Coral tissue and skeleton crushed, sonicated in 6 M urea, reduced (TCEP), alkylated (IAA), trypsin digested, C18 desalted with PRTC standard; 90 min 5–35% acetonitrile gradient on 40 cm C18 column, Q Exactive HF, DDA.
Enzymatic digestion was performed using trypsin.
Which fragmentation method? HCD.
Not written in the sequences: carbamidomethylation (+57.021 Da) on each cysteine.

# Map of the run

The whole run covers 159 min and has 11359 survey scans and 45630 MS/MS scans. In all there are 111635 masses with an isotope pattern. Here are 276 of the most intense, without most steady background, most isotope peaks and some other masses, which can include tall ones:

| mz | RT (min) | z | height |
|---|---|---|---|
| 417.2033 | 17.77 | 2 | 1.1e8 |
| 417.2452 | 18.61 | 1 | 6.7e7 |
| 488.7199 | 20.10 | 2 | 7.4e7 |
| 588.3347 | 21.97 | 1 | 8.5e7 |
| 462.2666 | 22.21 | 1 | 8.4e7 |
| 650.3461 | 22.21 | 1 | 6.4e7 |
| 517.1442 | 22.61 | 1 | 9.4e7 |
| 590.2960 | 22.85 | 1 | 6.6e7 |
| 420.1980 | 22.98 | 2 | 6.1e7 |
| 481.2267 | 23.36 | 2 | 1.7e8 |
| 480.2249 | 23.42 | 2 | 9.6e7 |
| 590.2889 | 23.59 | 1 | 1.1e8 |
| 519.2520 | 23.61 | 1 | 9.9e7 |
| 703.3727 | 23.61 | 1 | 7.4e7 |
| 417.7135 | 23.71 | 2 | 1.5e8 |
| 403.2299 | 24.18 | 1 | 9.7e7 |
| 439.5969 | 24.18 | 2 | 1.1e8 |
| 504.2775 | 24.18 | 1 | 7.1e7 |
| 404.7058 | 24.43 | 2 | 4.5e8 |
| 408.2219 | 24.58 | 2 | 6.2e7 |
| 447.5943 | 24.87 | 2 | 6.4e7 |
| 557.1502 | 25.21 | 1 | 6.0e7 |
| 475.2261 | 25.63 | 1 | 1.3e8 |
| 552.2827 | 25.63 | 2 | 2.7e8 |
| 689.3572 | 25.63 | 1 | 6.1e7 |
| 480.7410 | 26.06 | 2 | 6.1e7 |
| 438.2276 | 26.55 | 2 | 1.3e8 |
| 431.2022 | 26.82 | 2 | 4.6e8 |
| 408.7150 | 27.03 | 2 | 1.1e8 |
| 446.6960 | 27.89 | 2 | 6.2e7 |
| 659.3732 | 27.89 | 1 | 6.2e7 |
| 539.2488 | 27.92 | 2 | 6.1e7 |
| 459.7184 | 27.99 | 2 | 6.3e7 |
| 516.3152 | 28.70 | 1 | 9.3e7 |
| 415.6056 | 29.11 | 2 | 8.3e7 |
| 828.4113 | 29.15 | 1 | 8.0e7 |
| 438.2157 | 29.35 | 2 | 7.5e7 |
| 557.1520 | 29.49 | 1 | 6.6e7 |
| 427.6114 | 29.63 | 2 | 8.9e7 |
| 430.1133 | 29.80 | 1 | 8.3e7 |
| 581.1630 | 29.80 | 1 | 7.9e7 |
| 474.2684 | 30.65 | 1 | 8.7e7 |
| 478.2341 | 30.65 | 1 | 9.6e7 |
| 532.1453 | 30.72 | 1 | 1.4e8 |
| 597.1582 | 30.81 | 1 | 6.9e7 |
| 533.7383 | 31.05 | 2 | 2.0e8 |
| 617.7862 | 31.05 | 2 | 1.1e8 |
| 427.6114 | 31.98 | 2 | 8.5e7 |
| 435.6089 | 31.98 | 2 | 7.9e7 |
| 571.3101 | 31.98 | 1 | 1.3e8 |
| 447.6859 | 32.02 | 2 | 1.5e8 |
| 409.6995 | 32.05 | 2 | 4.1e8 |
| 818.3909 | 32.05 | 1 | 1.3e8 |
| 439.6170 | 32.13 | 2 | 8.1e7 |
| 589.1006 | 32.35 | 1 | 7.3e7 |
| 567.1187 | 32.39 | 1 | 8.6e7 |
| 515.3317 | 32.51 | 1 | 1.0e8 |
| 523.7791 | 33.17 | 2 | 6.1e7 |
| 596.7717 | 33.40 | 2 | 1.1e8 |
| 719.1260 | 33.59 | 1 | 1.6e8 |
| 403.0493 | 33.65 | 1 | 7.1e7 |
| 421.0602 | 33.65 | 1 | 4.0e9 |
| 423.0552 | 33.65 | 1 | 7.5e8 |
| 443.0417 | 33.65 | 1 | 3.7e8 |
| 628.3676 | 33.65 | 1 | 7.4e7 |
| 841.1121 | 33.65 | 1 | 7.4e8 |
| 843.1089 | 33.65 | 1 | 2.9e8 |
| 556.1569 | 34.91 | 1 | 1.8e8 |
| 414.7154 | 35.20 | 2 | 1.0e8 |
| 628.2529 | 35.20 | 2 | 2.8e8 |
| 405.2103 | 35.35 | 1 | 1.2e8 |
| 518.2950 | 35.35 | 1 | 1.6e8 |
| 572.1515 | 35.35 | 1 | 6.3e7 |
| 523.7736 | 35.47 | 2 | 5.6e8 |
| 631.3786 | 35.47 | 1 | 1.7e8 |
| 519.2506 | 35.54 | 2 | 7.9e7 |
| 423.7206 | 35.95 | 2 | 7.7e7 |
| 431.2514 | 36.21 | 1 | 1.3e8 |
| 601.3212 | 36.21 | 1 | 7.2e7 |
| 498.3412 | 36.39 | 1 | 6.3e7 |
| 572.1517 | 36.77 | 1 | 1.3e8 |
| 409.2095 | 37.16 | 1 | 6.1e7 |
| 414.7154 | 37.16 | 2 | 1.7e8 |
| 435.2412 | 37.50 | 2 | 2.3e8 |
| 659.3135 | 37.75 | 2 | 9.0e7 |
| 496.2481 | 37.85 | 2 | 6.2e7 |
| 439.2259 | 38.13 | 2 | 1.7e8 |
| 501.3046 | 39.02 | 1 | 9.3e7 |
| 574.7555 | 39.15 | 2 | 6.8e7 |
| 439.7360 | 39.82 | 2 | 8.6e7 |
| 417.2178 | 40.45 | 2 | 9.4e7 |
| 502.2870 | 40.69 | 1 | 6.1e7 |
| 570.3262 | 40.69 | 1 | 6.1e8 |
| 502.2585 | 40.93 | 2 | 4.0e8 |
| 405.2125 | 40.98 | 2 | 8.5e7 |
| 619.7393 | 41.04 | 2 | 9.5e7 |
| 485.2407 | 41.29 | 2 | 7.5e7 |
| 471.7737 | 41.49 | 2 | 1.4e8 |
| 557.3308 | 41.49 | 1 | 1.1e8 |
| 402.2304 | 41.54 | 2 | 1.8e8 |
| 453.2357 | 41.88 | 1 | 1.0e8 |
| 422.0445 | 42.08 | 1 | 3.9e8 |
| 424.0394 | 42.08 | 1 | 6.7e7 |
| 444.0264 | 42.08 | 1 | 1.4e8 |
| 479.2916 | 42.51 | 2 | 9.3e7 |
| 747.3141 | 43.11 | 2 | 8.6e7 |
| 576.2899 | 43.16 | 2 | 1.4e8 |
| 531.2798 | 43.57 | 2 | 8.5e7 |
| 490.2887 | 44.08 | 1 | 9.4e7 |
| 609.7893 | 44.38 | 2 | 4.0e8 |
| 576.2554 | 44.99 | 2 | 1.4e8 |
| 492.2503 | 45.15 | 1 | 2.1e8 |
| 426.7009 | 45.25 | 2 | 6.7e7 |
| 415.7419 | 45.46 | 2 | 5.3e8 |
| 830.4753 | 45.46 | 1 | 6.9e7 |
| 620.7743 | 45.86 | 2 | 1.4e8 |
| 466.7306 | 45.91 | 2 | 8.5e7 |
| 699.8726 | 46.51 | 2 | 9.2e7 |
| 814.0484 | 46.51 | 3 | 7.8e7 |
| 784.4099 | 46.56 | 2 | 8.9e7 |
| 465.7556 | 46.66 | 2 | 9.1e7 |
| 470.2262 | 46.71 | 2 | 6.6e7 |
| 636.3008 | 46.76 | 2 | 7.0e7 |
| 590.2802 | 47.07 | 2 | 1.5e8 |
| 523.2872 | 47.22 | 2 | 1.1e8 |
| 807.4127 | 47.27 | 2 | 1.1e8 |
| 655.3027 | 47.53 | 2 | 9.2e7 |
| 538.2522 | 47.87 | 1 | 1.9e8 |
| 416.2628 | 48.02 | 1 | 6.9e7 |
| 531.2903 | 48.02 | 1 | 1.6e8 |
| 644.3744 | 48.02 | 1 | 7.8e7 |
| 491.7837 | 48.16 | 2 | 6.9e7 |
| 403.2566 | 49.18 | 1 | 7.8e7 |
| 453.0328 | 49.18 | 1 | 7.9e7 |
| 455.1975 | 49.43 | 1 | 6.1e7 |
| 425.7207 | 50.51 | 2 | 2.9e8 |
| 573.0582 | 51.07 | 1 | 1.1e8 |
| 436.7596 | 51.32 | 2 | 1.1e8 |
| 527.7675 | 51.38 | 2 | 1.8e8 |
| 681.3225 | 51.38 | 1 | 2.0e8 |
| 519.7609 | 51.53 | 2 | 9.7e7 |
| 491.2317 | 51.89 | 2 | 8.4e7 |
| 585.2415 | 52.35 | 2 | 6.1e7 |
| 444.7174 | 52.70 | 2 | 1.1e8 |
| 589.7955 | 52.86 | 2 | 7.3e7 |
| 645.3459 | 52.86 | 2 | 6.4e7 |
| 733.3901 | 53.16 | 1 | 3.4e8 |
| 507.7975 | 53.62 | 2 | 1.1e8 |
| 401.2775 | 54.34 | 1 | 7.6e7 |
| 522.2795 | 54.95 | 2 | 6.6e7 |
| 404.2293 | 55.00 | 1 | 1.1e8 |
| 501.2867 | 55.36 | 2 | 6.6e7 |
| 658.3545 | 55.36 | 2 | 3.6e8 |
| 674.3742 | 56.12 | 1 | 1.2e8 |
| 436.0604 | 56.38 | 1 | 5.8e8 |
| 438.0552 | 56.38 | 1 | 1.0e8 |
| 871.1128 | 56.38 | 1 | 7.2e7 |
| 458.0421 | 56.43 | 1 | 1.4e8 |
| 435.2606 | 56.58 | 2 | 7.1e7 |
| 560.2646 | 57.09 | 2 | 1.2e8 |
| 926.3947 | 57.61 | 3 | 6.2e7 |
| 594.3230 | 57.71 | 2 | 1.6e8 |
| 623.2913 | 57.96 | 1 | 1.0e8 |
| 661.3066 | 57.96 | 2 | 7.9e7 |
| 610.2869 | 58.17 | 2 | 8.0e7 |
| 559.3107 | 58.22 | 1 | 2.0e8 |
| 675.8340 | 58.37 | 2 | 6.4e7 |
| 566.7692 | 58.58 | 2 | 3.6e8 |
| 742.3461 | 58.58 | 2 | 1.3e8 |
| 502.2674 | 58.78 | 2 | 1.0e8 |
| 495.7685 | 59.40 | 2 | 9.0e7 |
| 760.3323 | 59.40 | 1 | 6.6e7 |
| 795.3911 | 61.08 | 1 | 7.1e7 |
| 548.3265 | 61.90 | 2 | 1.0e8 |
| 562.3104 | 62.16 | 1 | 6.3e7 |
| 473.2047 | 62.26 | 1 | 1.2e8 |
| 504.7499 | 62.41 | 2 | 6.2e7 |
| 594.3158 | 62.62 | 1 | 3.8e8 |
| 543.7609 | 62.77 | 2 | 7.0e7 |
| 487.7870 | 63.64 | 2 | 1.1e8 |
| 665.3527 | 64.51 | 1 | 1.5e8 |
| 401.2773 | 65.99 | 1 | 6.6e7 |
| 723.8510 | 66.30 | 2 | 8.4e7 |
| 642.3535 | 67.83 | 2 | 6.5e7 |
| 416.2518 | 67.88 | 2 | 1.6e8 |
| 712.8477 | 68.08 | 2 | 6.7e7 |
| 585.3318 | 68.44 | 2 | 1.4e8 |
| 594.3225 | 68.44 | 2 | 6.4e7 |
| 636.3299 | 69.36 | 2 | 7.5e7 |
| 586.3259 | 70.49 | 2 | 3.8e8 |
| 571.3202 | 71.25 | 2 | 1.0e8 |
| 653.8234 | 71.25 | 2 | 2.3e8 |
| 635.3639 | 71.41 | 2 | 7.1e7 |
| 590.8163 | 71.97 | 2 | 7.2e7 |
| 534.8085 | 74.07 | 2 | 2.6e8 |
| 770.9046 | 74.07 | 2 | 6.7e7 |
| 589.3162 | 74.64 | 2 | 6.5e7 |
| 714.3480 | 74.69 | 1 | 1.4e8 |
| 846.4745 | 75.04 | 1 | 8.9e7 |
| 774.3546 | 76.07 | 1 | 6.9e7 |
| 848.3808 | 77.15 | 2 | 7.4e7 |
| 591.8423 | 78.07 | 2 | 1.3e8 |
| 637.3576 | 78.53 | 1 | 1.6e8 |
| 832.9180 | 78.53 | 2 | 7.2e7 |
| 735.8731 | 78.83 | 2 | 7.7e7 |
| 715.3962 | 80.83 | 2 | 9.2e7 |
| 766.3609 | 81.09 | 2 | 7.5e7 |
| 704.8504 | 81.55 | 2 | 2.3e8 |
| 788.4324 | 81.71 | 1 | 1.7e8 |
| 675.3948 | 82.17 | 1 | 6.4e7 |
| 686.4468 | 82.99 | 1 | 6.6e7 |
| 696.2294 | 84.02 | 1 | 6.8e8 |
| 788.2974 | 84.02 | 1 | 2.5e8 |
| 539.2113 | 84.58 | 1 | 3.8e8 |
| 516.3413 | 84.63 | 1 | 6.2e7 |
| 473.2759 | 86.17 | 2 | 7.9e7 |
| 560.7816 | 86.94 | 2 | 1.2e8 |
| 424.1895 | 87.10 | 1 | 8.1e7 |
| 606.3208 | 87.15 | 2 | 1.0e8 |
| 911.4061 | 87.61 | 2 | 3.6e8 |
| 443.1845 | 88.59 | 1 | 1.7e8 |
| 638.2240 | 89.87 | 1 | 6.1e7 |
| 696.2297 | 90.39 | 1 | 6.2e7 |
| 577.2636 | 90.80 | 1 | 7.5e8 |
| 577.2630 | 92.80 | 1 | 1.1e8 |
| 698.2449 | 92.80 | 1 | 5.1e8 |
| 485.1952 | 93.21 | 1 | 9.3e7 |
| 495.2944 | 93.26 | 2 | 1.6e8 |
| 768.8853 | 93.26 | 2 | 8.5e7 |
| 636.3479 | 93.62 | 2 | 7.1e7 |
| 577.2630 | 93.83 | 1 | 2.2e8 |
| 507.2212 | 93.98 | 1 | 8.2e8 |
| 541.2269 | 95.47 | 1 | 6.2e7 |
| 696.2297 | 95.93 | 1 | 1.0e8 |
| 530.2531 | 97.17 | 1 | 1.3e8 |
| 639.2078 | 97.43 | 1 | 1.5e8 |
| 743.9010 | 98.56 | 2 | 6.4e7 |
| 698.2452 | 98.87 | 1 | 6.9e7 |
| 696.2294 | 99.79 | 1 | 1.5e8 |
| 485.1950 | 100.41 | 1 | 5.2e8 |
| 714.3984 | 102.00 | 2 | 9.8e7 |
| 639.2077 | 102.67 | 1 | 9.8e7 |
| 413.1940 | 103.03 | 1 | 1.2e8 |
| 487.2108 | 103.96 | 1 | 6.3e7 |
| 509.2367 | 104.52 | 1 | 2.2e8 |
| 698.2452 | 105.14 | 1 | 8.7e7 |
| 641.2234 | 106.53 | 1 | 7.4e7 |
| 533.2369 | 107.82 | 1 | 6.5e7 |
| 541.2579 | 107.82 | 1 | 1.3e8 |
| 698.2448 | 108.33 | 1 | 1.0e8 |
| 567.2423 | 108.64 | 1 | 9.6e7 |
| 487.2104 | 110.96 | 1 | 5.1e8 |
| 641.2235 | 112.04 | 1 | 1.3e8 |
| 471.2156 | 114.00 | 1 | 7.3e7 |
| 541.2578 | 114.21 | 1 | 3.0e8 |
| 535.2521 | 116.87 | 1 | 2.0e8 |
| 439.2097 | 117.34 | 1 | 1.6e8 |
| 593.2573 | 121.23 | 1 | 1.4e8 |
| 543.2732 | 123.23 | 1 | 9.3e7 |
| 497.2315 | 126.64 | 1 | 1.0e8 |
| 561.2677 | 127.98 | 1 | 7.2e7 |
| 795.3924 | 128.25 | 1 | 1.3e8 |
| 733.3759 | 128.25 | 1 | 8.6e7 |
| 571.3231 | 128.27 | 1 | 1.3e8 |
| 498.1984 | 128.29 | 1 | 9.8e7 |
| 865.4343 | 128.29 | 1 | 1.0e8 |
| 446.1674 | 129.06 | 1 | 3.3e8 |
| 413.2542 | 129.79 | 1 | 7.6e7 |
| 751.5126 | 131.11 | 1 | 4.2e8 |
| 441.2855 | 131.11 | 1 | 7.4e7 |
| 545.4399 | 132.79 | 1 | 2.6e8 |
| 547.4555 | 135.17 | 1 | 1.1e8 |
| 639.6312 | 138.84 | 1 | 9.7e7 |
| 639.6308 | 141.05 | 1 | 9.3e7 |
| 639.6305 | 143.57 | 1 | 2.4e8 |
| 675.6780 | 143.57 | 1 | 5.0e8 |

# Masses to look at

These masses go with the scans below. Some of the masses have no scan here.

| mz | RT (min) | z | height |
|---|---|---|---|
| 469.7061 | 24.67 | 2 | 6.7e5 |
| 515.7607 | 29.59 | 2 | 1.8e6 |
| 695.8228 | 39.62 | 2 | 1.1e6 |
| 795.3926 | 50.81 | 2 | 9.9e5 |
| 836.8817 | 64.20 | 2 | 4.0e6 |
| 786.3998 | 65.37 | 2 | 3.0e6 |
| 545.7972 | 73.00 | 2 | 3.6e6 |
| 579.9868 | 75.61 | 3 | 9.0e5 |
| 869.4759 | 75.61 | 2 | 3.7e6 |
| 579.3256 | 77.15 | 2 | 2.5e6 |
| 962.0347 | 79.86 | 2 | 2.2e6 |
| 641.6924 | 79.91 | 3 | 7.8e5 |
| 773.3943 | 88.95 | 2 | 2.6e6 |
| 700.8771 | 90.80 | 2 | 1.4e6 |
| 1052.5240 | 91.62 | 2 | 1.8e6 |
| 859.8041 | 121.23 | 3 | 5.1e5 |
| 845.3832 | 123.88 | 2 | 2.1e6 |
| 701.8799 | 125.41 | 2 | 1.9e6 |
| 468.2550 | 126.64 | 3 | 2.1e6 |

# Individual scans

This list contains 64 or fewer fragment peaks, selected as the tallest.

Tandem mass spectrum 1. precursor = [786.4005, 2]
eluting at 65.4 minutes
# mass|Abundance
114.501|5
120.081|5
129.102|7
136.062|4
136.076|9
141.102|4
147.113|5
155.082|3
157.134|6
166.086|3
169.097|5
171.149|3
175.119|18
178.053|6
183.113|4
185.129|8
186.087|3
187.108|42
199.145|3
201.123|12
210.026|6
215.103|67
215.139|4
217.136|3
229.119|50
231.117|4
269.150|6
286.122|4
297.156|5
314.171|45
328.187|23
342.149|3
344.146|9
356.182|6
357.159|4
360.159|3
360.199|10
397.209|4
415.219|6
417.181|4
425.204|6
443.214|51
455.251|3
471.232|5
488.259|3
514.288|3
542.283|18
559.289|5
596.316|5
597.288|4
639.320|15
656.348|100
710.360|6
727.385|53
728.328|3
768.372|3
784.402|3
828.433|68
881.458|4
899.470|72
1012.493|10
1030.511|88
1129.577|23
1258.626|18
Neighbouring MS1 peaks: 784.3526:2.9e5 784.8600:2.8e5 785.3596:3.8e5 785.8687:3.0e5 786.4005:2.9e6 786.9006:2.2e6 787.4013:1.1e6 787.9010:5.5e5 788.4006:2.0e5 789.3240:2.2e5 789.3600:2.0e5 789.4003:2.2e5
Call: DVVEVMATAPAQGQR
Assignment confidence: very high
Alternative assignments: n/a
Fragment assignments:
y1: 175.119
y3: 360.199
y4: 488.259
y6: 656.348
y7: 727.385
y8: 828.433
y9: 899.470
y10: 1030.511
y11: 1129.577
y12: 1258.626
b2: 215.103
b3: 314.171
b4: 443.214
b5: 542.283
y4-NH3: 471.232
y6-NH3: 639.320
y7-NH3: 710.360
y9-H2O: 881.458
y10-H2O: 1012.493
b4-H2O: 425.204
a2: 187.108
a4: 415.219
a5: 514.288
int AP-CO: 141.102
int AP: 169.097
int VV-CO: 171.149
int QG: 186.087
int VV: 199.145
int VE-CO: 201.123
int VE: 229.119
int VM: 231.117
int PAQ: 297.156
int VVE: 328.187
int EVM-H2O: 342.149
int EVM: 360.159

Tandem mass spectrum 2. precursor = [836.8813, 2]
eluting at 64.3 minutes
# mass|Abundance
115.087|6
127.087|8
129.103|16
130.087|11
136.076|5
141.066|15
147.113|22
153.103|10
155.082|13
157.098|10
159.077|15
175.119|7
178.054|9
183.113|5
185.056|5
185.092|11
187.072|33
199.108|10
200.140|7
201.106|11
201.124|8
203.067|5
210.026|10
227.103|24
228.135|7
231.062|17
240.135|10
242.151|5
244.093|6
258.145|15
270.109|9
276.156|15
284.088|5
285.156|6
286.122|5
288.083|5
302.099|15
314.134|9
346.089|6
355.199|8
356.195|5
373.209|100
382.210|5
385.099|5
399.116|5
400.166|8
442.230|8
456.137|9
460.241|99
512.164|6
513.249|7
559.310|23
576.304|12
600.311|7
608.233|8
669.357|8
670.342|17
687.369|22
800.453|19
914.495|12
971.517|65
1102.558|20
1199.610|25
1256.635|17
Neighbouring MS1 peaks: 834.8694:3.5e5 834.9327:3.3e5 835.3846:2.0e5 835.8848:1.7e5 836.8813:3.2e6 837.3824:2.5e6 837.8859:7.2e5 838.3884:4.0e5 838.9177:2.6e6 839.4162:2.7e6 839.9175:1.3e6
Call: ADDDGPMGNIQVAP(ox)EK
Assignment confidence: very high
Alternative assignments: n/a
Fragment assignments:
y1: 147.113
y2: 276.156
y4: 460.241
y5: 559.310
y6: 687.369
y7: 800.453
y8: 914.495
y9: 971.517
y10: 1102.558
y11: 1199.610
y11++: 600.311
y12: 1256.635
b2: 187.072
b3: 302.099
y1-H2O: 129.103
y1-NH3: 130.087
y2-H2O: 258.145
y4-H2O: 442.230
y6-H2O: 669.357
y6-NH3: 670.342
b3-H2O: 284.088
b4-H2O: 399.116
b5-H2O: 456.137
a2: 159.077
int GP-CO: 127.087
int GP: 155.082
int AP(ox)-CO: 157.098
int AP(ox): 185.092
int NI-CO: 200.140
int DD-CO: 203.067
int NI: 228.135
int DD: 231.062
int IQ: 242.151
int DGP: 270.109
int GNI: 285.156
int GPM: 286.122
int DDG: 288.083
int AP(ox)E: 314.134
int DDD: 346.089
int NIQ: 356.195
int PMGN: 400.166
int PMGNI: 513.249

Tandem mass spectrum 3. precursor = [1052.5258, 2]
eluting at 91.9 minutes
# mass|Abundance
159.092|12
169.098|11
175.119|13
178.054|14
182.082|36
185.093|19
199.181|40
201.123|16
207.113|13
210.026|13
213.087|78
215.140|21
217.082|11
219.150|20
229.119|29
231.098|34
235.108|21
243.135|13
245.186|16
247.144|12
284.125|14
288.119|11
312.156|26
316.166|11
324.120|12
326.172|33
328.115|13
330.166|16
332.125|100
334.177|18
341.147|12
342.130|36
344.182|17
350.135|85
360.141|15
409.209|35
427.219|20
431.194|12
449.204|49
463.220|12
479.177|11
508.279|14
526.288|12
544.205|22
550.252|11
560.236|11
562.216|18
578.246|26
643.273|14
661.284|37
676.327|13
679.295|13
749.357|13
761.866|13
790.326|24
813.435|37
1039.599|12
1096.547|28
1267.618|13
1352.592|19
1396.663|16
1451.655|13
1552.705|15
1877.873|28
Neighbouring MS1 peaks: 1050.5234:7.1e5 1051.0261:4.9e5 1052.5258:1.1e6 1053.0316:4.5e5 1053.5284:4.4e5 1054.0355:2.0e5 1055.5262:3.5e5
Call: LIPDLTVMRPADGNETAGAY
Assignment confidence: high
Alternative assignments: n/a
Fragment assignments:
y1: 182.082
y13: 1352.592
y14: 1451.655
y15: 1552.705
y18: 1877.873
b9: 1039.599
y2-H2O: 235.108
a2: 199.181

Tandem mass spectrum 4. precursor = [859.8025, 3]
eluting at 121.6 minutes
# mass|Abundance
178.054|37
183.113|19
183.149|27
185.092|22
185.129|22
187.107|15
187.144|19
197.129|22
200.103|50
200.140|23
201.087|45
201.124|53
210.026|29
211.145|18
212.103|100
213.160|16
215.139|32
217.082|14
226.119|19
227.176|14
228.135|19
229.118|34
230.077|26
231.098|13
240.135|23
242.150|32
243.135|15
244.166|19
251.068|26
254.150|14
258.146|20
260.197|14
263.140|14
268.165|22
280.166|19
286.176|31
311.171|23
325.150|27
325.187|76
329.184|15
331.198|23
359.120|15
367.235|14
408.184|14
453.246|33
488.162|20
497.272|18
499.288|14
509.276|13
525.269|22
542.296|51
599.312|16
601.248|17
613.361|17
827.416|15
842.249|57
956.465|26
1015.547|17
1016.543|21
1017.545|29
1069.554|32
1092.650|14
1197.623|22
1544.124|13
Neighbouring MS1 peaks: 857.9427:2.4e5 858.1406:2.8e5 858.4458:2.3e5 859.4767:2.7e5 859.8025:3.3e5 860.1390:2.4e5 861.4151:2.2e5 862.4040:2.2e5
Call: NDEELNKLLAGVTIAQGGVLPNIQA
Assignment confidence: high
Alternative assignments: n/a
Fragment assignments:
y3: 331.198
y5: 542.296
b2: 230.077
b3: 359.120
b4: 488.162
b5: 601.248
b8: 956.465
b9: 1069.554
b11: 1197.623
b11++: 599.312
y2-H2O: 200.103
y2-NH3: 201.087
y5-NH3: 525.269

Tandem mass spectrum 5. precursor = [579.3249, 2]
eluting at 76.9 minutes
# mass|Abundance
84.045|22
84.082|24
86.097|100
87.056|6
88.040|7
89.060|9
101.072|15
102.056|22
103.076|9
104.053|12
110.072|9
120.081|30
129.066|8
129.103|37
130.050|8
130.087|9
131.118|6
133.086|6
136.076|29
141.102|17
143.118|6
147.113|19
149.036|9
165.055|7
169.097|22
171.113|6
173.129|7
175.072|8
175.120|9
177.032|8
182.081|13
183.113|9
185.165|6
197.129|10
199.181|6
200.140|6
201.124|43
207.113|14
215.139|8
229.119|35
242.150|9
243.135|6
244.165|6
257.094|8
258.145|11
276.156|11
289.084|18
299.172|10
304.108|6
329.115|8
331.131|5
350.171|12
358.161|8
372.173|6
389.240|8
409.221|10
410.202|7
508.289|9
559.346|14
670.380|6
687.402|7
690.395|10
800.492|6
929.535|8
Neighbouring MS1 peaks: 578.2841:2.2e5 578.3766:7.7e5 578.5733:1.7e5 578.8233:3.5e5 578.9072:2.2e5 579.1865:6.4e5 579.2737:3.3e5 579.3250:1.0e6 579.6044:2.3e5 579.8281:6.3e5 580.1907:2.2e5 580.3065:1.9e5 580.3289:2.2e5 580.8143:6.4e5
Call: VEELQGLLEK
Assignment confidence: very high
Alternative assignments: n/a
Fragment assignments:
y1: 147.113
y2: 276.156
y3: 389.240
y5: 559.346
y6: 687.402
y7: 800.492
y8: 929.535
b2: 229.119
b3: 358.161
y1-H2O: 129.103
y1-NH3: 130.087
y2-H2O: 258.145
y6-NH3: 670.380
a2: 201.124
int LQG: 299.172
E-H2O immonium: 84.045
K-NH3 immonium: 84.082
L/I immonium: 86.097
Q immonium: 101.072
E immonium: 102.056

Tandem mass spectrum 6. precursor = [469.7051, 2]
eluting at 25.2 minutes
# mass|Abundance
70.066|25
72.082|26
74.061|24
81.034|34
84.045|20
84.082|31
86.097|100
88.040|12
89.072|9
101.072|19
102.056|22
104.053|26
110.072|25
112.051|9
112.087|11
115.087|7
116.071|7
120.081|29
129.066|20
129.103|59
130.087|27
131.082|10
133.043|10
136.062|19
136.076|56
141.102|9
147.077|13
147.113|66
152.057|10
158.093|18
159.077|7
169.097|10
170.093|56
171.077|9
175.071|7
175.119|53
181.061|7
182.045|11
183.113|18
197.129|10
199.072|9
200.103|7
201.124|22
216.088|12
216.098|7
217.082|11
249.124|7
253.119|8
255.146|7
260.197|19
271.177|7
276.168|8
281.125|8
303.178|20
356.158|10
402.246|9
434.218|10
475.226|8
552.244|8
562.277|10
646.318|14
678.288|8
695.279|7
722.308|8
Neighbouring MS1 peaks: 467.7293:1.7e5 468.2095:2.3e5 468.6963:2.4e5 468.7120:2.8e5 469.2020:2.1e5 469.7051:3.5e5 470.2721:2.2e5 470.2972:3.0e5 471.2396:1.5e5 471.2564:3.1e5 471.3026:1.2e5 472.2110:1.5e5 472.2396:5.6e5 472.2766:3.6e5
Call: SSDSQAMGR
Assignment confidence: low
Alternative assignments: n/a
Fragment assignments:
y1: 175.119
y4: 434.218
y5: 562.277
b2: 175.071
y1-NH3: 158.093
a2: 147.077
Q-NH3 immonium: 84.045
D immonium: 88.040
Q immonium: 101.072
M immonium: 104.053
R-NH3 immonium: 112.087

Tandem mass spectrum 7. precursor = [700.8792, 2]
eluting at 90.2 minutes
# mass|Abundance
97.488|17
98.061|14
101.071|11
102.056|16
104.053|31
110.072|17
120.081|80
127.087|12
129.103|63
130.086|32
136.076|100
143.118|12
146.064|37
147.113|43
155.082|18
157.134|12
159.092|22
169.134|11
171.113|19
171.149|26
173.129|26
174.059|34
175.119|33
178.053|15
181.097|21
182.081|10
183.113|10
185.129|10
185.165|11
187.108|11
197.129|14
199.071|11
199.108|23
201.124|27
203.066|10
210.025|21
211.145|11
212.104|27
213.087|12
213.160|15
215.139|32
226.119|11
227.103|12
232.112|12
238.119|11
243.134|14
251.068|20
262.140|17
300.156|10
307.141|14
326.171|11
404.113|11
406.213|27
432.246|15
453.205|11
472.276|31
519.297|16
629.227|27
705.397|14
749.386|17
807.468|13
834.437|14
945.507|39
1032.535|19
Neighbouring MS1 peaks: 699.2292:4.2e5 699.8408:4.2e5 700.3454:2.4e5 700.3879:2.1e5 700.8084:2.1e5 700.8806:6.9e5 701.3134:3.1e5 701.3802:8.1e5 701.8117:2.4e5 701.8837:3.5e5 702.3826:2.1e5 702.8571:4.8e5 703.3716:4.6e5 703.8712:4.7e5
Call: IGPTSPVMSVLGDK
Assignment confidence: very high
Alternative assignments: n/a
Fragment assignments:
y1: 147.113
y2: 262.140
y4: 432.246
y7: 749.386
y9: 945.507
y10: 1032.535
b2: 171.113
y1-H2O: 129.103
y1-NH3: 130.086
a2: 143.118
M immonium: 104.053

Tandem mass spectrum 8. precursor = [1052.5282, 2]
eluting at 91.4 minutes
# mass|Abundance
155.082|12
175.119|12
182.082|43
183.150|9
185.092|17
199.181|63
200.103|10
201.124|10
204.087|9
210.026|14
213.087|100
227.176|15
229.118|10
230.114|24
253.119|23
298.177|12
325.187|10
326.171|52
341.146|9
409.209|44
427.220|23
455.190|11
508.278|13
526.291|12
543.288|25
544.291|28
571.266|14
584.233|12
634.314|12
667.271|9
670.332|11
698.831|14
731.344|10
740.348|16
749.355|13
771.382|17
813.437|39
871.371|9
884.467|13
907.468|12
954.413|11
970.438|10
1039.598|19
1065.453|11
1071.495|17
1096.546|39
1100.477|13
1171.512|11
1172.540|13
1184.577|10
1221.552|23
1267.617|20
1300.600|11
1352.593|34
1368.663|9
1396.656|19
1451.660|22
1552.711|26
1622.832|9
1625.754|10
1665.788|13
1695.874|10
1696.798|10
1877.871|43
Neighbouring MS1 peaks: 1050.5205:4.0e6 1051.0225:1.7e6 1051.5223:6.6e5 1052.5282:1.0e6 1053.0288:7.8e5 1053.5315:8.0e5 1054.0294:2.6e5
Same precursor as scan 3. Recurring here: that scan's b9, y1, y13, y14, y15 and y18.
Call: LIPDLTVMRPADGNETAGAY
Assignment confidence: very high
Alternative assignments: n/a
Fragment assignments:
y1: 182.082
y2: 253.119
y11: 1065.453
y12: 1221.552
y13: 1352.593
y14: 1451.660
y15: 1552.711
y16: 1665.788
y18: 1877.871
b2: 227.176
b9: 1039.598
b15: 1622.832
a2: 199.181
int AGA: 200.103
int TAG: 230.114
int IPD: 326.171
int PADG: 341.146
int PDLT: 427.220
int PADGN: 455.190
int PDLTV: 526.291
int PADGNE: 584.233

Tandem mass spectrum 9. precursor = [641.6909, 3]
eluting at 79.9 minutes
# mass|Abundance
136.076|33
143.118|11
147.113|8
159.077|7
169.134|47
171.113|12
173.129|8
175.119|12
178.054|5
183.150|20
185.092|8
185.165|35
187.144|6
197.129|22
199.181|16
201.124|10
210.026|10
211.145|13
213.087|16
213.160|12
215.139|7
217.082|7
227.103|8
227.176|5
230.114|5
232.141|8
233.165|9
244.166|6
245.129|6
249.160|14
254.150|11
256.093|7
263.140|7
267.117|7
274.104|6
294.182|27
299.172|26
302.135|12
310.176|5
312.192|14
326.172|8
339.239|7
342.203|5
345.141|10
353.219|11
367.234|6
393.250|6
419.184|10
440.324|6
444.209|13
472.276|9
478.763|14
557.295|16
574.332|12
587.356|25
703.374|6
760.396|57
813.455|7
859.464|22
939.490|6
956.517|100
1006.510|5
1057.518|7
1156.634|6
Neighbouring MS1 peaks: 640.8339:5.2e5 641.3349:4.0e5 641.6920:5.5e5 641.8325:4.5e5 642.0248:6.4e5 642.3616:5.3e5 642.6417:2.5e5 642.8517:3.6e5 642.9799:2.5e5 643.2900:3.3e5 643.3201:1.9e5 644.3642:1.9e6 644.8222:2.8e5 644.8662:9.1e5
Call: VIDTGAPITVPVGEQTLGR
Assignment confidence: very high
Alternative assignments: n/a
Fragment assignments:
y1: 175.119
y2: 232.141
y5: 574.332
y6: 703.374
y7: 760.396
y8: 859.464
y9: 956.517
y9++: 478.763
y11: 1156.634
b2: 213.160
b6: 557.295
y9-NH3: 939.490
b3-H2O: 310.176
a2: 185.165
int TGA: 230.114
int PVG: 254.150
int DTG-H2O: 256.093
int DTG: 274.104
int PIT-H2O: 294.182
int PIT: 312.192
int DTGA: 345.141
int VPVG: 353.219

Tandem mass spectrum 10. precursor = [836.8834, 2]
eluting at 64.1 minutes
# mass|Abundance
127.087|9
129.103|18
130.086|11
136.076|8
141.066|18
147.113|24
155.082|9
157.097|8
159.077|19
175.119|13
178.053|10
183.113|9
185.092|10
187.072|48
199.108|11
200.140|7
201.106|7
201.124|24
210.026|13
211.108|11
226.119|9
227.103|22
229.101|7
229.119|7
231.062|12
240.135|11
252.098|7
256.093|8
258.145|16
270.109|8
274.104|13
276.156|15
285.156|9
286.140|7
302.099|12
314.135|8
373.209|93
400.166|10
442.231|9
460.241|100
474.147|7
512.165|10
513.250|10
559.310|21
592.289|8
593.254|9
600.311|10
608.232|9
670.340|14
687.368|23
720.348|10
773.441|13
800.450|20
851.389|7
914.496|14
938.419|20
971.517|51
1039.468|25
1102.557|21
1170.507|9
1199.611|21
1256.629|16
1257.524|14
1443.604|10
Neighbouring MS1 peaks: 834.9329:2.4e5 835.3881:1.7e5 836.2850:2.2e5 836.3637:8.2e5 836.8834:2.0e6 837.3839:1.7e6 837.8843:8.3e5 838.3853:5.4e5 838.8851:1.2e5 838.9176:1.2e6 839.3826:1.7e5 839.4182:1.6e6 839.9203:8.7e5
The same precursor as scan 2 and at about the same time. The peaks in common include that scan's y6, y7, y8, y9, y10, y11, y11++ and y12.
Call: ADDDGPMGNIQVAP(ox)EK
Assignment confidence: very high
Alternative assignments: n/a
Fragment assignments:
y1: 147.113
y2: 276.156
y4: 460.241
y5: 559.310
y6: 687.368
y7: 800.450
y8: 914.496
y9: 971.517
y10: 1102.557
y11: 1199.611
y11++: 600.311
y12: 1256.629
b2: 187.072
b3: 302.099
b5: 474.147
y1-H2O: 129.103
y1-NH3: 130.086
y2-H2O: 258.145
y4-H2O: 442.231
y6-NH3: 670.340
a2: 159.077
a3: 274.104
int GP-CO: 127.087
int GP: 155.082
int AP(ox)-CO: 157.097
int AP(ox): 185.092
int PM-CO: 201.106
int PM: 229.101
int DD: 231.062
int DGP: 270.109
int GNI: 285.156
int AP(ox)E: 314.135
int PMGN: 400.166
int PMGNI: 513.250

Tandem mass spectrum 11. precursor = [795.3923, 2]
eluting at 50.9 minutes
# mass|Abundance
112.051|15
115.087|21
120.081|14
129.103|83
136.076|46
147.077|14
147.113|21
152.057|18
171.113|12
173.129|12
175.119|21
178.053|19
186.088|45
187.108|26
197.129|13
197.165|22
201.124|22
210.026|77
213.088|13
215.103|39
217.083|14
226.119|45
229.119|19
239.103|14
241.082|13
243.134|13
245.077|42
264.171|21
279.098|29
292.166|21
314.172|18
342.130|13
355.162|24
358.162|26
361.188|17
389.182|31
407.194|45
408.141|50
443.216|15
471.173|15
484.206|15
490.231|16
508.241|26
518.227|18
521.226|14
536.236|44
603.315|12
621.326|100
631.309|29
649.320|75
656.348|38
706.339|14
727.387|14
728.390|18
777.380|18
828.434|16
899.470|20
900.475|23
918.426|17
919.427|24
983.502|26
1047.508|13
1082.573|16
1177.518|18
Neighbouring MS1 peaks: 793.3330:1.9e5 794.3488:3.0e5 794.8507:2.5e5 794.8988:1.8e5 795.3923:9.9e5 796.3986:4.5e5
Call: DVVEVM(ox)ATAPAQGQR via the M+2 peak
Assignment confidence: high
Alternative assignments: n/a
Fragment assignments:
y1: 175.119
y6: 656.348
y7: 727.387
y8: 828.434
y9: 899.470
b2: 215.103
b3: 314.172
b4: 443.216
a2: 187.108
y7 13C: 728.390
y9 13C: 900.475

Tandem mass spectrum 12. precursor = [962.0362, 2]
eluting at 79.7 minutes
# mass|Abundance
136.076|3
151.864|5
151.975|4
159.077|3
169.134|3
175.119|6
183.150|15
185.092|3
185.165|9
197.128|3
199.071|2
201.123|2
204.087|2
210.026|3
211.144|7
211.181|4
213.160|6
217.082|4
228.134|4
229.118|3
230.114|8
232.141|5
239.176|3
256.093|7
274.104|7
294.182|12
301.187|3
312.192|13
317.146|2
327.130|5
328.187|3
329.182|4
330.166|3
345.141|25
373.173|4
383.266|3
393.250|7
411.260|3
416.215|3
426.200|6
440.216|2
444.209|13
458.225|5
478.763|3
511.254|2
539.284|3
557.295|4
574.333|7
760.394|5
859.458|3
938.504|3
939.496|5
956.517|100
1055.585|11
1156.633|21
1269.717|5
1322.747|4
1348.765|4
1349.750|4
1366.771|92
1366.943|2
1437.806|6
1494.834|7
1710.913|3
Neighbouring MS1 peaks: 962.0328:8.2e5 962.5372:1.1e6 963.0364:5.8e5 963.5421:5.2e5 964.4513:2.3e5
Same neutral mass as scan 9, at another charge and at about the same time. The peaks in common include that scan's y1, y2, y5, y7, y8, y9, y9++ and y11.
Call: VIDTGAPITVPVGEQTLGR
Assignment confidence: very high
Alternative assignments: n/a
Fragment assignments:
y1: 175.119
y2: 232.141
y5: 574.333
y7: 760.394
y8: 859.458
y9: 956.517
y9++: 478.763
y10: 1055.585
y11: 1156.633
y12: 1269.717
y13: 1366.771
y14: 1437.806
y15: 1494.834
y17: 1710.913
b2: 213.160
b3: 328.187
b6: 557.295
y9-H2O: 938.504
y9-NH3: 939.496
y13-H2O: 1348.765
b6-H2O: 539.284
a2: 185.165
int TG: 159.077
int VP-CO: 169.134
int PI-CO: 183.150
int VP: 197.128
int DT-H2O: 199.071
int TV: 201.123
int PI: 211.144
int DT: 217.082
int ID: 229.118
int QT: 230.114
int DTG-H2O: 256.093
int DTG: 274.104
int PIT-H2O: 294.182
int PIT: 312.192
int IDT: 330.166
int DTGA: 345.141
int PITV: 411.260
int PVGEQ: 511.254

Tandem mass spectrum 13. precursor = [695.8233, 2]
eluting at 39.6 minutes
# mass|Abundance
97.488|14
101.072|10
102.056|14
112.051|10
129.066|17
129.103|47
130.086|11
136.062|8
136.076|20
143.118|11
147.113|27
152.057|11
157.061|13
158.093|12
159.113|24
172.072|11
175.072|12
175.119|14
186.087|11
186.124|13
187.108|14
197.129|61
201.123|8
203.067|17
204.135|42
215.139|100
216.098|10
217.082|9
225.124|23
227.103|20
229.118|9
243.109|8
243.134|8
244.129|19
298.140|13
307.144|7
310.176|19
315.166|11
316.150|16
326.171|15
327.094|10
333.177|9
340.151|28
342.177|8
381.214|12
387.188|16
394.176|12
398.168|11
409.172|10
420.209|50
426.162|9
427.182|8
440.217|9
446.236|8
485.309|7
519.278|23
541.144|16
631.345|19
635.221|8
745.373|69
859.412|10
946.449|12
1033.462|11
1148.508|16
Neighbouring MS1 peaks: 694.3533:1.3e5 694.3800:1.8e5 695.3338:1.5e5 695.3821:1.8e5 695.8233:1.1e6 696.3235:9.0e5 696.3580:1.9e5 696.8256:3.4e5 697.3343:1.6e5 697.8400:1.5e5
Call: EIDSSNPEVSEGK
Assignment confidence: very high
Alternative assignments: n/a
Fragment assignments:
y1: 147.113
y2: 204.135
y3: 333.177
y4: 420.209
y5: 519.278
y7: 745.373
y8: 859.412
y9: 946.449
y11: 1148.508
b2: 243.134
y1-H2O: 129.103
y1-NH3: 130.086
y2-H2O: 186.124
y2-NH3: 187.108
y3-H2O: 315.166
y3-NH3: 316.150
b2-H2O: 225.124
b3-H2O: 340.151
b4-H2O: 427.182
a1: 102.056
a2: 215.139
int SS-H2O: 157.061
int SS: 175.072
int ID-CO: 201.123
int DS: 203.067
int SE: 217.082
int PE: 227.103
int ID: 229.118
int PEV: 326.171
int NPEV: 440.217

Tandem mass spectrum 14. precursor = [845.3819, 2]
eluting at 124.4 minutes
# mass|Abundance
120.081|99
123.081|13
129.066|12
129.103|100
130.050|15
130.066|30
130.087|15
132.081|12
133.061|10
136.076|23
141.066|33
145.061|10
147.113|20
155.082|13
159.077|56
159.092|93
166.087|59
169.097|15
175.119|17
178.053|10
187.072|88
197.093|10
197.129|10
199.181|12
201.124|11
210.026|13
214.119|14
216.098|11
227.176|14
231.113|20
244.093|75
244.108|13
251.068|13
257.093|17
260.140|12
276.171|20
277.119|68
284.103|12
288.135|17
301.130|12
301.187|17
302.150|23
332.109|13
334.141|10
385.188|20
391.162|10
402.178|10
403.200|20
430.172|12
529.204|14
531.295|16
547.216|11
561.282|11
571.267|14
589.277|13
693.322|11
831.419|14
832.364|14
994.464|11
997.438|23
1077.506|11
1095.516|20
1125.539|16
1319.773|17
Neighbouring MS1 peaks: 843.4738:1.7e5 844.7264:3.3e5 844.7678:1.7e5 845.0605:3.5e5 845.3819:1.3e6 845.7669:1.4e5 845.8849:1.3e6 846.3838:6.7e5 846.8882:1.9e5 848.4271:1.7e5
Call: GEGSSFKPGFTWGGEF
Assignment confidence: high
Alternative assignments: n/a
Fragment assignments:
y1: 166.087
y9: 997.438
y10: 1125.539
b2: 187.072
b3: 244.093
b7: 693.322
b10: 994.464
b11: 1095.516
y2-H2O: 277.119
y3-H2O: 334.141
y4-H2O: 391.162
b6-H2O: 547.216
b11-H2O: 1077.506
a2: 159.077
a3: 216.098
int GS: 145.061
int PG: 155.082
int WG: 244.108
int TW-CO: 260.140
int FK: 276.171
int TW: 288.135
int WGG: 301.130
int PGF: 302.150
int TWGG: 402.178
int PGFT: 403.200
int WGGE: 430.172
int PGFTW: 589.277
F immonium: 120.081
W immonium: 159.092

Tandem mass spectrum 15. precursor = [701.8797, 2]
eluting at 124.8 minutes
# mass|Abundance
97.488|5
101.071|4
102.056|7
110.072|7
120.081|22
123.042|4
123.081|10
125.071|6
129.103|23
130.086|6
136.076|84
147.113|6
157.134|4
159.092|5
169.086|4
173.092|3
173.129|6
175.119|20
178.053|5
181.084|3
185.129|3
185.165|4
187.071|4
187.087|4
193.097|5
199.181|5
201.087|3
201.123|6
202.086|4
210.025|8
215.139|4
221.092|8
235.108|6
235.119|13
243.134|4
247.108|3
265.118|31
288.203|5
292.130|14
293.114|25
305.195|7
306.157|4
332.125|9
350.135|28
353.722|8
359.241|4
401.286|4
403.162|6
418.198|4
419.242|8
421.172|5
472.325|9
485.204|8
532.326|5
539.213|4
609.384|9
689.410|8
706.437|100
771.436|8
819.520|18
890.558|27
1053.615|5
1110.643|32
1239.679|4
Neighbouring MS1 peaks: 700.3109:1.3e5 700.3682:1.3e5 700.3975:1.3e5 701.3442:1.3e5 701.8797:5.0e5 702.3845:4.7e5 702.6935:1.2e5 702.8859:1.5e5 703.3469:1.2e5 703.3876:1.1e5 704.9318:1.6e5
Call: YEGYALPHAILR
Assignment confidence: low
Alternative assignments: YEGYALPHAIIR (low)
These differ only by I and L, which have the same mass.
Fragment assignments (best match):
y1: 175.119
y2: 288.203
y3: 401.286
y4: 472.325
y5: 609.384
y6: 706.437
y6++: 353.722
y7: 819.520
y8: 890.558
y9: 1053.615
y10: 1110.643
y11: 1239.679
b2: 293.114
b3: 350.135
y6-NH3: 689.410
b3-H2O: 332.125
a2: 265.118
int AL-CO: 157.134
int AL: 185.129
int EG: 187.071
int GY-CO: 193.097
int GY: 221.092
int YA: 235.108
int PH: 235.119
int GYA: 292.130
int PHA: 306.157
int ALPH: 419.242
int EGYA: 421.172
int PHAIL: 532.326
E immonium: 102.056
H immonium: 110.072
Y immonium: 136.076

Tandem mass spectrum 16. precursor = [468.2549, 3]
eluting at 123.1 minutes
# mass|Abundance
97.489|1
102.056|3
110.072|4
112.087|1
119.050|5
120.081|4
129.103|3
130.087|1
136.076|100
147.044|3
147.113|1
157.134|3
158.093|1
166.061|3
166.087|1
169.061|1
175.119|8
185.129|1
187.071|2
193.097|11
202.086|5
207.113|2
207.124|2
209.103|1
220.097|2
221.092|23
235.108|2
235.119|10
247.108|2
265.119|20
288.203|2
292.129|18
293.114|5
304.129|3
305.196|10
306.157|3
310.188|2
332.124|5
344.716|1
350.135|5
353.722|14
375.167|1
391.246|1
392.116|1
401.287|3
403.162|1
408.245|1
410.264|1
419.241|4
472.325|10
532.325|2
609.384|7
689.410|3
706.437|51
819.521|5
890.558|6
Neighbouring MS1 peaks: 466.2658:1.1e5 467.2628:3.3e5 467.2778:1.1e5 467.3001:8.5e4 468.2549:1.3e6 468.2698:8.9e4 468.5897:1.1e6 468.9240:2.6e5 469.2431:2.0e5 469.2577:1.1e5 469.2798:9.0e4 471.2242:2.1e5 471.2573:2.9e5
Call: YEGYALPHAILR
Assignment confidence: low
Alternative assignments: YEGYALPHAIIR (low)
These differ only by I and L, which have the same mass.
Fragment assignments (best match):
y1: 175.119
y2: 288.203
y3: 401.287
y4: 472.325
y5: 609.384
y5++: 305.196
y6: 706.437
y6++: 353.722
y7: 819.521
y7++: 410.264
y8: 890.558
b2: 293.114
b3: 350.135
y1-NH3: 158.093
y6-NH3: 689.410
b3-H2O: 332.124
a2: 265.119
int AL-CO: 157.134
int EG-H2O: 169.061
int AL: 185.129
int EG: 187.071
int GY-CO: 193.097
int YA-CO: 207.113
int PH-CO: 207.124
int HA: 209.103
int GY: 221.092
int YA: 235.108
int PH: 235.119
int GYA: 292.129
int PHA: 306.157
int ALPH: 419.241
int PHAIL: 532.325
E immonium: 102.056
H immonium: 110.072
R-NH3 immonium: 112.087
Y immonium: 136.076

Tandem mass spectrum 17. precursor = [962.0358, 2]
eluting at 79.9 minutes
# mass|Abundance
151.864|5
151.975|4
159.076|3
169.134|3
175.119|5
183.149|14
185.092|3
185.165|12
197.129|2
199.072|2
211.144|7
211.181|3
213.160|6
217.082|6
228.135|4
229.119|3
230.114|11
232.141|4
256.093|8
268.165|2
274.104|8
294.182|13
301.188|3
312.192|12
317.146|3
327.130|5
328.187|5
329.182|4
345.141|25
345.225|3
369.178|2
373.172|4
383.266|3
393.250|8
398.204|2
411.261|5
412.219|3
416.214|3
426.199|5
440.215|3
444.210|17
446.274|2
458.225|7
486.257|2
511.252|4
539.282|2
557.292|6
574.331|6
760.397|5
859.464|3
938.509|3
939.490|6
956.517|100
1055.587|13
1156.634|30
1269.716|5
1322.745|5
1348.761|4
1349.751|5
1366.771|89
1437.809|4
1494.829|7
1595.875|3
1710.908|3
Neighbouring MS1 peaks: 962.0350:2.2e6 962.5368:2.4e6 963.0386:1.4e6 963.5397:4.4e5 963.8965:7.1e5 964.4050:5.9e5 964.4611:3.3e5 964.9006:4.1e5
The same precursor as scan 12 and at about the same time. The peaks in common include scan 12's y9, y10, y11, y12, y13, y14, y15 and y17.
Call: VIDTGAPITVPVGEQTLGR
Assignment confidence: very high
Alternative assignments: n/a
Fragment assignments:
y1: 175.119
y2: 232.141
y3: 345.225
y4: 446.274
y5: 574.331
y7: 760.397
y8: 859.464
y9: 956.517
y10: 1055.587
y11: 1156.634
y12: 1269.716
y13: 1366.771
y14: 1437.809
y15: 1494.829
y16: 1595.875
y17: 1710.908
b2: 213.160
b3: 328.187
b5: 486.257
b6: 557.292
y9-H2O: 938.509
y9-NH3: 939.490
y13-H2O: 1348.761
b6-H2O: 539.282
a2: 185.165
int TG: 159.076
int VP-CO: 169.134
int PI-CO: 183.149
int VP: 197.129
int DT-H2O: 199.072
int PI: 211.144
int DT: 217.082
int ID: 229.119
int QT: 230.114
int DTG-H2O: 256.093
int DTG: 274.104
int PIT-H2O: 294.182
int PIT: 312.192
int DTGA: 345.141
int PITV: 411.261
int PVGEQ: 511.252

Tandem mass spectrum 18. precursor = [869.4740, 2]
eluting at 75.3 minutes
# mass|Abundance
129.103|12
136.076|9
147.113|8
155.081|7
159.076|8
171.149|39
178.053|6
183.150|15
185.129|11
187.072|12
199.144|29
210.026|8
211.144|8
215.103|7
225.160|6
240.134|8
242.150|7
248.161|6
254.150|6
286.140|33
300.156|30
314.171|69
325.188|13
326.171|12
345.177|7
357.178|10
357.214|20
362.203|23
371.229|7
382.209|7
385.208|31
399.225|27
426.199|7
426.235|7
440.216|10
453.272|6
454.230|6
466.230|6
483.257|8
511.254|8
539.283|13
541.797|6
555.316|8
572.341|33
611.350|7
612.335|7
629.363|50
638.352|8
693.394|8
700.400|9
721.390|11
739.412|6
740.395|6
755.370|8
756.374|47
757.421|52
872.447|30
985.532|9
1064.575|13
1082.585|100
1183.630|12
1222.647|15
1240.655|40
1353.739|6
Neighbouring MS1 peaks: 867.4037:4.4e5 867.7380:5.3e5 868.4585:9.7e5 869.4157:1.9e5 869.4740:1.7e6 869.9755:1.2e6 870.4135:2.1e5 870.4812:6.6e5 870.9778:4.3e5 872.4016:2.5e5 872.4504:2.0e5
Call: VVDALGTPIDGAGPINTK
Assignment confidence: very high
Alternative assignments: n/a
Fragment assignments:
y1: 147.113
y2: 248.161
y3: 362.203
y5: 572.341
y6: 629.363
y7: 700.400
y8: 757.421
y9: 872.447
y10: 985.532
y11: 1082.585
y11++: 541.797
y12: 1183.630
y13: 1240.655
y14: 1353.739
b2: 199.144
b3: 314.171
b4: 385.208
b6: 555.316
y1-H2O: 129.103
y3-NH3: 345.177
y6-H2O: 611.350
y6-NH3: 612.335
y8-H2O: 739.412
y8-NH3: 740.395
y11-H2O: 1064.575
y13-H2O: 1222.647
b7-H2O: 638.352
a2: 171.149
a4: 357.214
int GP: 155.081
int GT: 159.076
int PI-CO: 183.150
int AL: 185.129
int DA: 187.072
int PI: 211.144
int VD: 215.103
int ALG: 242.150
int VDA: 286.140
int DAL: 300.156
int PIN: 325.188
int PID: 326.171
int DALG: 357.178
int GPIN: 382.209
int VDAL: 399.225
int PINT: 426.235
int PIDGA: 454.230
int PIDGAG: 511.254

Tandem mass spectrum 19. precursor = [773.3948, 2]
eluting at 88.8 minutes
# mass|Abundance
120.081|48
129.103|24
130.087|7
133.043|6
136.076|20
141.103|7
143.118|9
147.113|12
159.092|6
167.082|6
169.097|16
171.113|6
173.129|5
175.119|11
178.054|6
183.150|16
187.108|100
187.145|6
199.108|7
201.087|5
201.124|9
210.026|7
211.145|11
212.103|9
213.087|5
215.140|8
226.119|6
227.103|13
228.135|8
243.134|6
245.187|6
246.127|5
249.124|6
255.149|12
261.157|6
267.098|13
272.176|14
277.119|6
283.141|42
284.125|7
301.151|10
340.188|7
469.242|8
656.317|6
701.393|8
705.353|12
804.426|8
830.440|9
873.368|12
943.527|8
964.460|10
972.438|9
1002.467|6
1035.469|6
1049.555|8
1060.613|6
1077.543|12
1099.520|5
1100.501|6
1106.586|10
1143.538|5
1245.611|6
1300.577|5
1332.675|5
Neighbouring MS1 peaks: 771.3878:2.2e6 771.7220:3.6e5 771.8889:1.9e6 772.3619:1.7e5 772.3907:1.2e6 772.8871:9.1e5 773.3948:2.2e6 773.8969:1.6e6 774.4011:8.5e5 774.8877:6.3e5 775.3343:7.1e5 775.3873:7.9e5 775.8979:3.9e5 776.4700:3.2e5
Call: KYEGNLVCLPANPA
Assignment confidence: high
Alternative assignments: n/a
Fragment assignments:
y2: 187.108
y3: 301.151
y5: 469.242
b6: 705.353
b7: 804.426
b8: 964.460
b9: 1077.543
y2-H2O: 169.097
y3-H2O: 283.141
y3-NH3: 284.125
C(cam) immonium: 133.043
Y immonium: 136.076

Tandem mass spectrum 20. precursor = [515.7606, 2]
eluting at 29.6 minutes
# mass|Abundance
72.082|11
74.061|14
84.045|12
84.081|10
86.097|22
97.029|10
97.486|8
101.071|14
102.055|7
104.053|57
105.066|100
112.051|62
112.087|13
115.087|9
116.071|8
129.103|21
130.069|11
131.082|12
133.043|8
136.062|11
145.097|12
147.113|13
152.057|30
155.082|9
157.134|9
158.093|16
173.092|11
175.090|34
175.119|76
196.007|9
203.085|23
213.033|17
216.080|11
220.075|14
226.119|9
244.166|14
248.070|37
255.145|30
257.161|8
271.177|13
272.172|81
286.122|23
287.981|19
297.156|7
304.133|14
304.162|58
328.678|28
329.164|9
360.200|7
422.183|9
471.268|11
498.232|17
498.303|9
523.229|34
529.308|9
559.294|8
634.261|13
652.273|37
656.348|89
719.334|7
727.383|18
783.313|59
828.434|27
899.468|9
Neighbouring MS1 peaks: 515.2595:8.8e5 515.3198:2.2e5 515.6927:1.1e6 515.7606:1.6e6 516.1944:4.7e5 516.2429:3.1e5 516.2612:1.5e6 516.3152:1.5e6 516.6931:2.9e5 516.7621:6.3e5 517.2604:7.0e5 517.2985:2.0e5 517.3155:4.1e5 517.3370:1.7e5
Relative to scan 1, the neutral mass is about 541.28 Da lighter. Recurring here: scan 1's y1, y3, y6, y7, y8 and y9.
Call: MATAPAQGQR
Assignment confidence: very high
Alternative assignments: n/a
Fragment assignments:
y1: 175.119
y3: 360.200
y5: 559.294
y6: 656.348
y6++: 328.678
y7: 727.383
y8: 828.434
y9: 899.468
b2: 203.085
b3: 304.133
y1-NH3: 158.093
b3-H2O: 286.122
a2: 175.090
int PAQ: 297.156
T immonium: 74.061
Q-NH3 immonium: 84.045
Q immonium: 101.071
M immonium: 104.053
R-NH3 immonium: 112.087

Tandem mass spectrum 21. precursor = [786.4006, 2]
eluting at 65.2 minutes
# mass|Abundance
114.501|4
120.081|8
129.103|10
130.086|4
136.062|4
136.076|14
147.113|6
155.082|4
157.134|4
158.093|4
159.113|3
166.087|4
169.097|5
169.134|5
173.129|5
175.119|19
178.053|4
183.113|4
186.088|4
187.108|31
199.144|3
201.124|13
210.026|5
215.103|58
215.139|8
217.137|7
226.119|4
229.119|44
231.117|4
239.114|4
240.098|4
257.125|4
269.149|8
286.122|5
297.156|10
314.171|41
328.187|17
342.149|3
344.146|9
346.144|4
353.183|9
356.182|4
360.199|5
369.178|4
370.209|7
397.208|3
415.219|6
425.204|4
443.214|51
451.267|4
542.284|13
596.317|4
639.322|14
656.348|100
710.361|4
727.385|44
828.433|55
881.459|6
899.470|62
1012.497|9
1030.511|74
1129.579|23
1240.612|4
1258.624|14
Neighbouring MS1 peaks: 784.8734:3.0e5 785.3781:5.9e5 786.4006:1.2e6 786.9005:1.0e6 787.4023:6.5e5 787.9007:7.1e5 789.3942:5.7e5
The same precursor as scan 1 and at about the same time. Shared peaks include scan 1's y3, y6, y7, y8, y9, y10, y11 and y12.
Call: DVVEVMATAPAQGQR
Assignment confidence: very high
Alternative assignments: n/a
Fragment assignments:
y1: 175.119
y3: 360.199
y6: 656.348
y7: 727.385
y8: 828.433
y9: 899.470
y10: 1030.511
y11: 1129.579
y12: 1258.624
b2: 215.103
b3: 314.171
b4: 443.214
b5: 542.284
y1-NH3: 158.093
y6-NH3: 639.322
y7-NH3: 710.361
y9-H2O: 881.459
y10-H2O: 1012.497
y12-H2O: 1240.612
b4-H2O: 425.204
a2: 187.108
a4: 415.219
int AP: 169.097
int QG: 186.088
int VV: 199.144
int VE-CO: 201.124
int VE: 229.119
int VM: 231.117
int AQG: 257.125
int PAQ: 297.156
int VVE: 328.187

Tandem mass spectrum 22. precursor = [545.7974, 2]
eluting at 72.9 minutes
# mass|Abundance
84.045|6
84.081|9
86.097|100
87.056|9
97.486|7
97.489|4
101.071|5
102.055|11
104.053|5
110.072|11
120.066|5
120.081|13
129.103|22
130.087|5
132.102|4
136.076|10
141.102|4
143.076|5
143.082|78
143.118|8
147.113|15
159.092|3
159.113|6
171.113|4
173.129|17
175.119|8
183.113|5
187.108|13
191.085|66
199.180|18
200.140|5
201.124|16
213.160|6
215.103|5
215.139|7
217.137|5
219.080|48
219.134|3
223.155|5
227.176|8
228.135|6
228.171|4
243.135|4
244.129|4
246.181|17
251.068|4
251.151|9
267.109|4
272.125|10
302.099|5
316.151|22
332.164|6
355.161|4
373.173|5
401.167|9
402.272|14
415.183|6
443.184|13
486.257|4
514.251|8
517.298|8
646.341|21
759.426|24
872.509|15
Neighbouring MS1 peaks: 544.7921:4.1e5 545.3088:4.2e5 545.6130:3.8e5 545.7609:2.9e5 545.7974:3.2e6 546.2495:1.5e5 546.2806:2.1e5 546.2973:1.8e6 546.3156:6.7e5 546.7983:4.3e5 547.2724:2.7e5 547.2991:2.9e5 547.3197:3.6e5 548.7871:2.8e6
Call: SMLIEDGVVK
Assignment confidence: very high
Alternative assignments: n/a
Fragment assignments:
y1: 147.113
y2: 246.181
y4: 402.272
y5: 517.298
y6: 646.341
y7: 759.426
y8: 872.509
b2: 219.080
b3: 332.164
y1-H2O: 129.103
y1-NH3: 130.087
y2-H2O: 228.171
a2: 191.085
int LI-CO: 199.180
int IE-CO: 215.139
int LI: 227.176
int IE: 243.135
int DGV: 272.125
int EDG: 302.099
int EDGV: 401.167
int IEDG: 415.183
E-H2O immonium: 84.045
K-NH3 immonium: 84.081
L/I immonium: 86.097
E immonium: 102.055
M immonium: 104.053

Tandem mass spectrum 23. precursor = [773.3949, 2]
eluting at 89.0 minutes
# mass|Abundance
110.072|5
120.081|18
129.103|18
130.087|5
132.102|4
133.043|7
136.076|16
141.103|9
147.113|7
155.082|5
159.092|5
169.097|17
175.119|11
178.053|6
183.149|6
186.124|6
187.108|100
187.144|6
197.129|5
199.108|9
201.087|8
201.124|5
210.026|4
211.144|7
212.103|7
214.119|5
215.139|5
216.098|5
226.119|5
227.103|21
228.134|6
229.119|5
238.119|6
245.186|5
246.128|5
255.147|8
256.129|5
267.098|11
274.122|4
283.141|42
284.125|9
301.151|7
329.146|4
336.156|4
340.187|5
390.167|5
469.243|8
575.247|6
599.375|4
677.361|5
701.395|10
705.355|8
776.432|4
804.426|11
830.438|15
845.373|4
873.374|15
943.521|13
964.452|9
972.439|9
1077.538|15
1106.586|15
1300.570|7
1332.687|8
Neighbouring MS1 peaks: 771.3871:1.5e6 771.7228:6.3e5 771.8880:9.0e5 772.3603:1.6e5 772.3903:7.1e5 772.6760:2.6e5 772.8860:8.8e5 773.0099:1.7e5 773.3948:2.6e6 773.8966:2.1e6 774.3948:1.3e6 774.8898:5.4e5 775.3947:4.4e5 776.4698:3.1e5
The same precursor as scan 19 and at about the same time. The peaks in common include scan 19's b6, b7, b8, b9, y2, y3 and y5.
Call: KYEGNLVCLPANPA
Assignment confidence: high
Alternative assignments: n/a
Fragment assignments:
y2: 187.108
y3: 301.151
y5: 469.243
b6: 705.355
b7: 804.426
b8: 964.452
b9: 1077.538
y2-H2O: 169.097
y3-H2O: 283.141
y3-NH3: 284.125
b5-NH3: 575.247
a6: 677.361
a7: 776.432
C(cam) immonium: 133.043
Y immonium: 136.076

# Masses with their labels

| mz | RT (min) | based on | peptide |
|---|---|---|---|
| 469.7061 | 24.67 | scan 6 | SSDSQAMGR (uncertain) |
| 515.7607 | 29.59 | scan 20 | MATAPAQGQR |
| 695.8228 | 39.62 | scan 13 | EIDSSNPEVSEGK |
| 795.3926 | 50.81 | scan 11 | DVVEVM(ox)ATAPAQGQR via the M+2 peak |
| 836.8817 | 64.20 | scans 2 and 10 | ADDDGPMGNIQVAP(ox)EK |
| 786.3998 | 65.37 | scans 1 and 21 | DVVEVMATAPAQGQR |
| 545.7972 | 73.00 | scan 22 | SMLIEDGVVK |
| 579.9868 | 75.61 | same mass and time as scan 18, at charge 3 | VVDALGTPIDGAGPINTK |
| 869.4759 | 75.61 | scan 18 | VVDALGTPIDGAGPINTK |
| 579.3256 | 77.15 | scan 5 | VEELQGLLEK |
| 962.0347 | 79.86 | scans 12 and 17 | VIDTGAPITVPVGEQTLGR |
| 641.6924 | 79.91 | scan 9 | VIDTGAPITVPVGEQTLGR |
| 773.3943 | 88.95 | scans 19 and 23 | KYEGNLVCLPANPA |
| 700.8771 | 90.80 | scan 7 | IGPTSPVMSVLGDK |
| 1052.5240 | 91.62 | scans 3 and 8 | LIPDLTVMRPADGNETAGAY |
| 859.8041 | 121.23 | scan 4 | NDEELNKLLAGVTIAQGGVLPNIQA |
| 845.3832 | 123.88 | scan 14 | GEGSSFKPGFTWGGEF |
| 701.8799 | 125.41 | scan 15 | YEGYALPHAILR (I or L uncertain) |
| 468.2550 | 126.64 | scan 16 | YEGYALPHAILR (I or L uncertain) |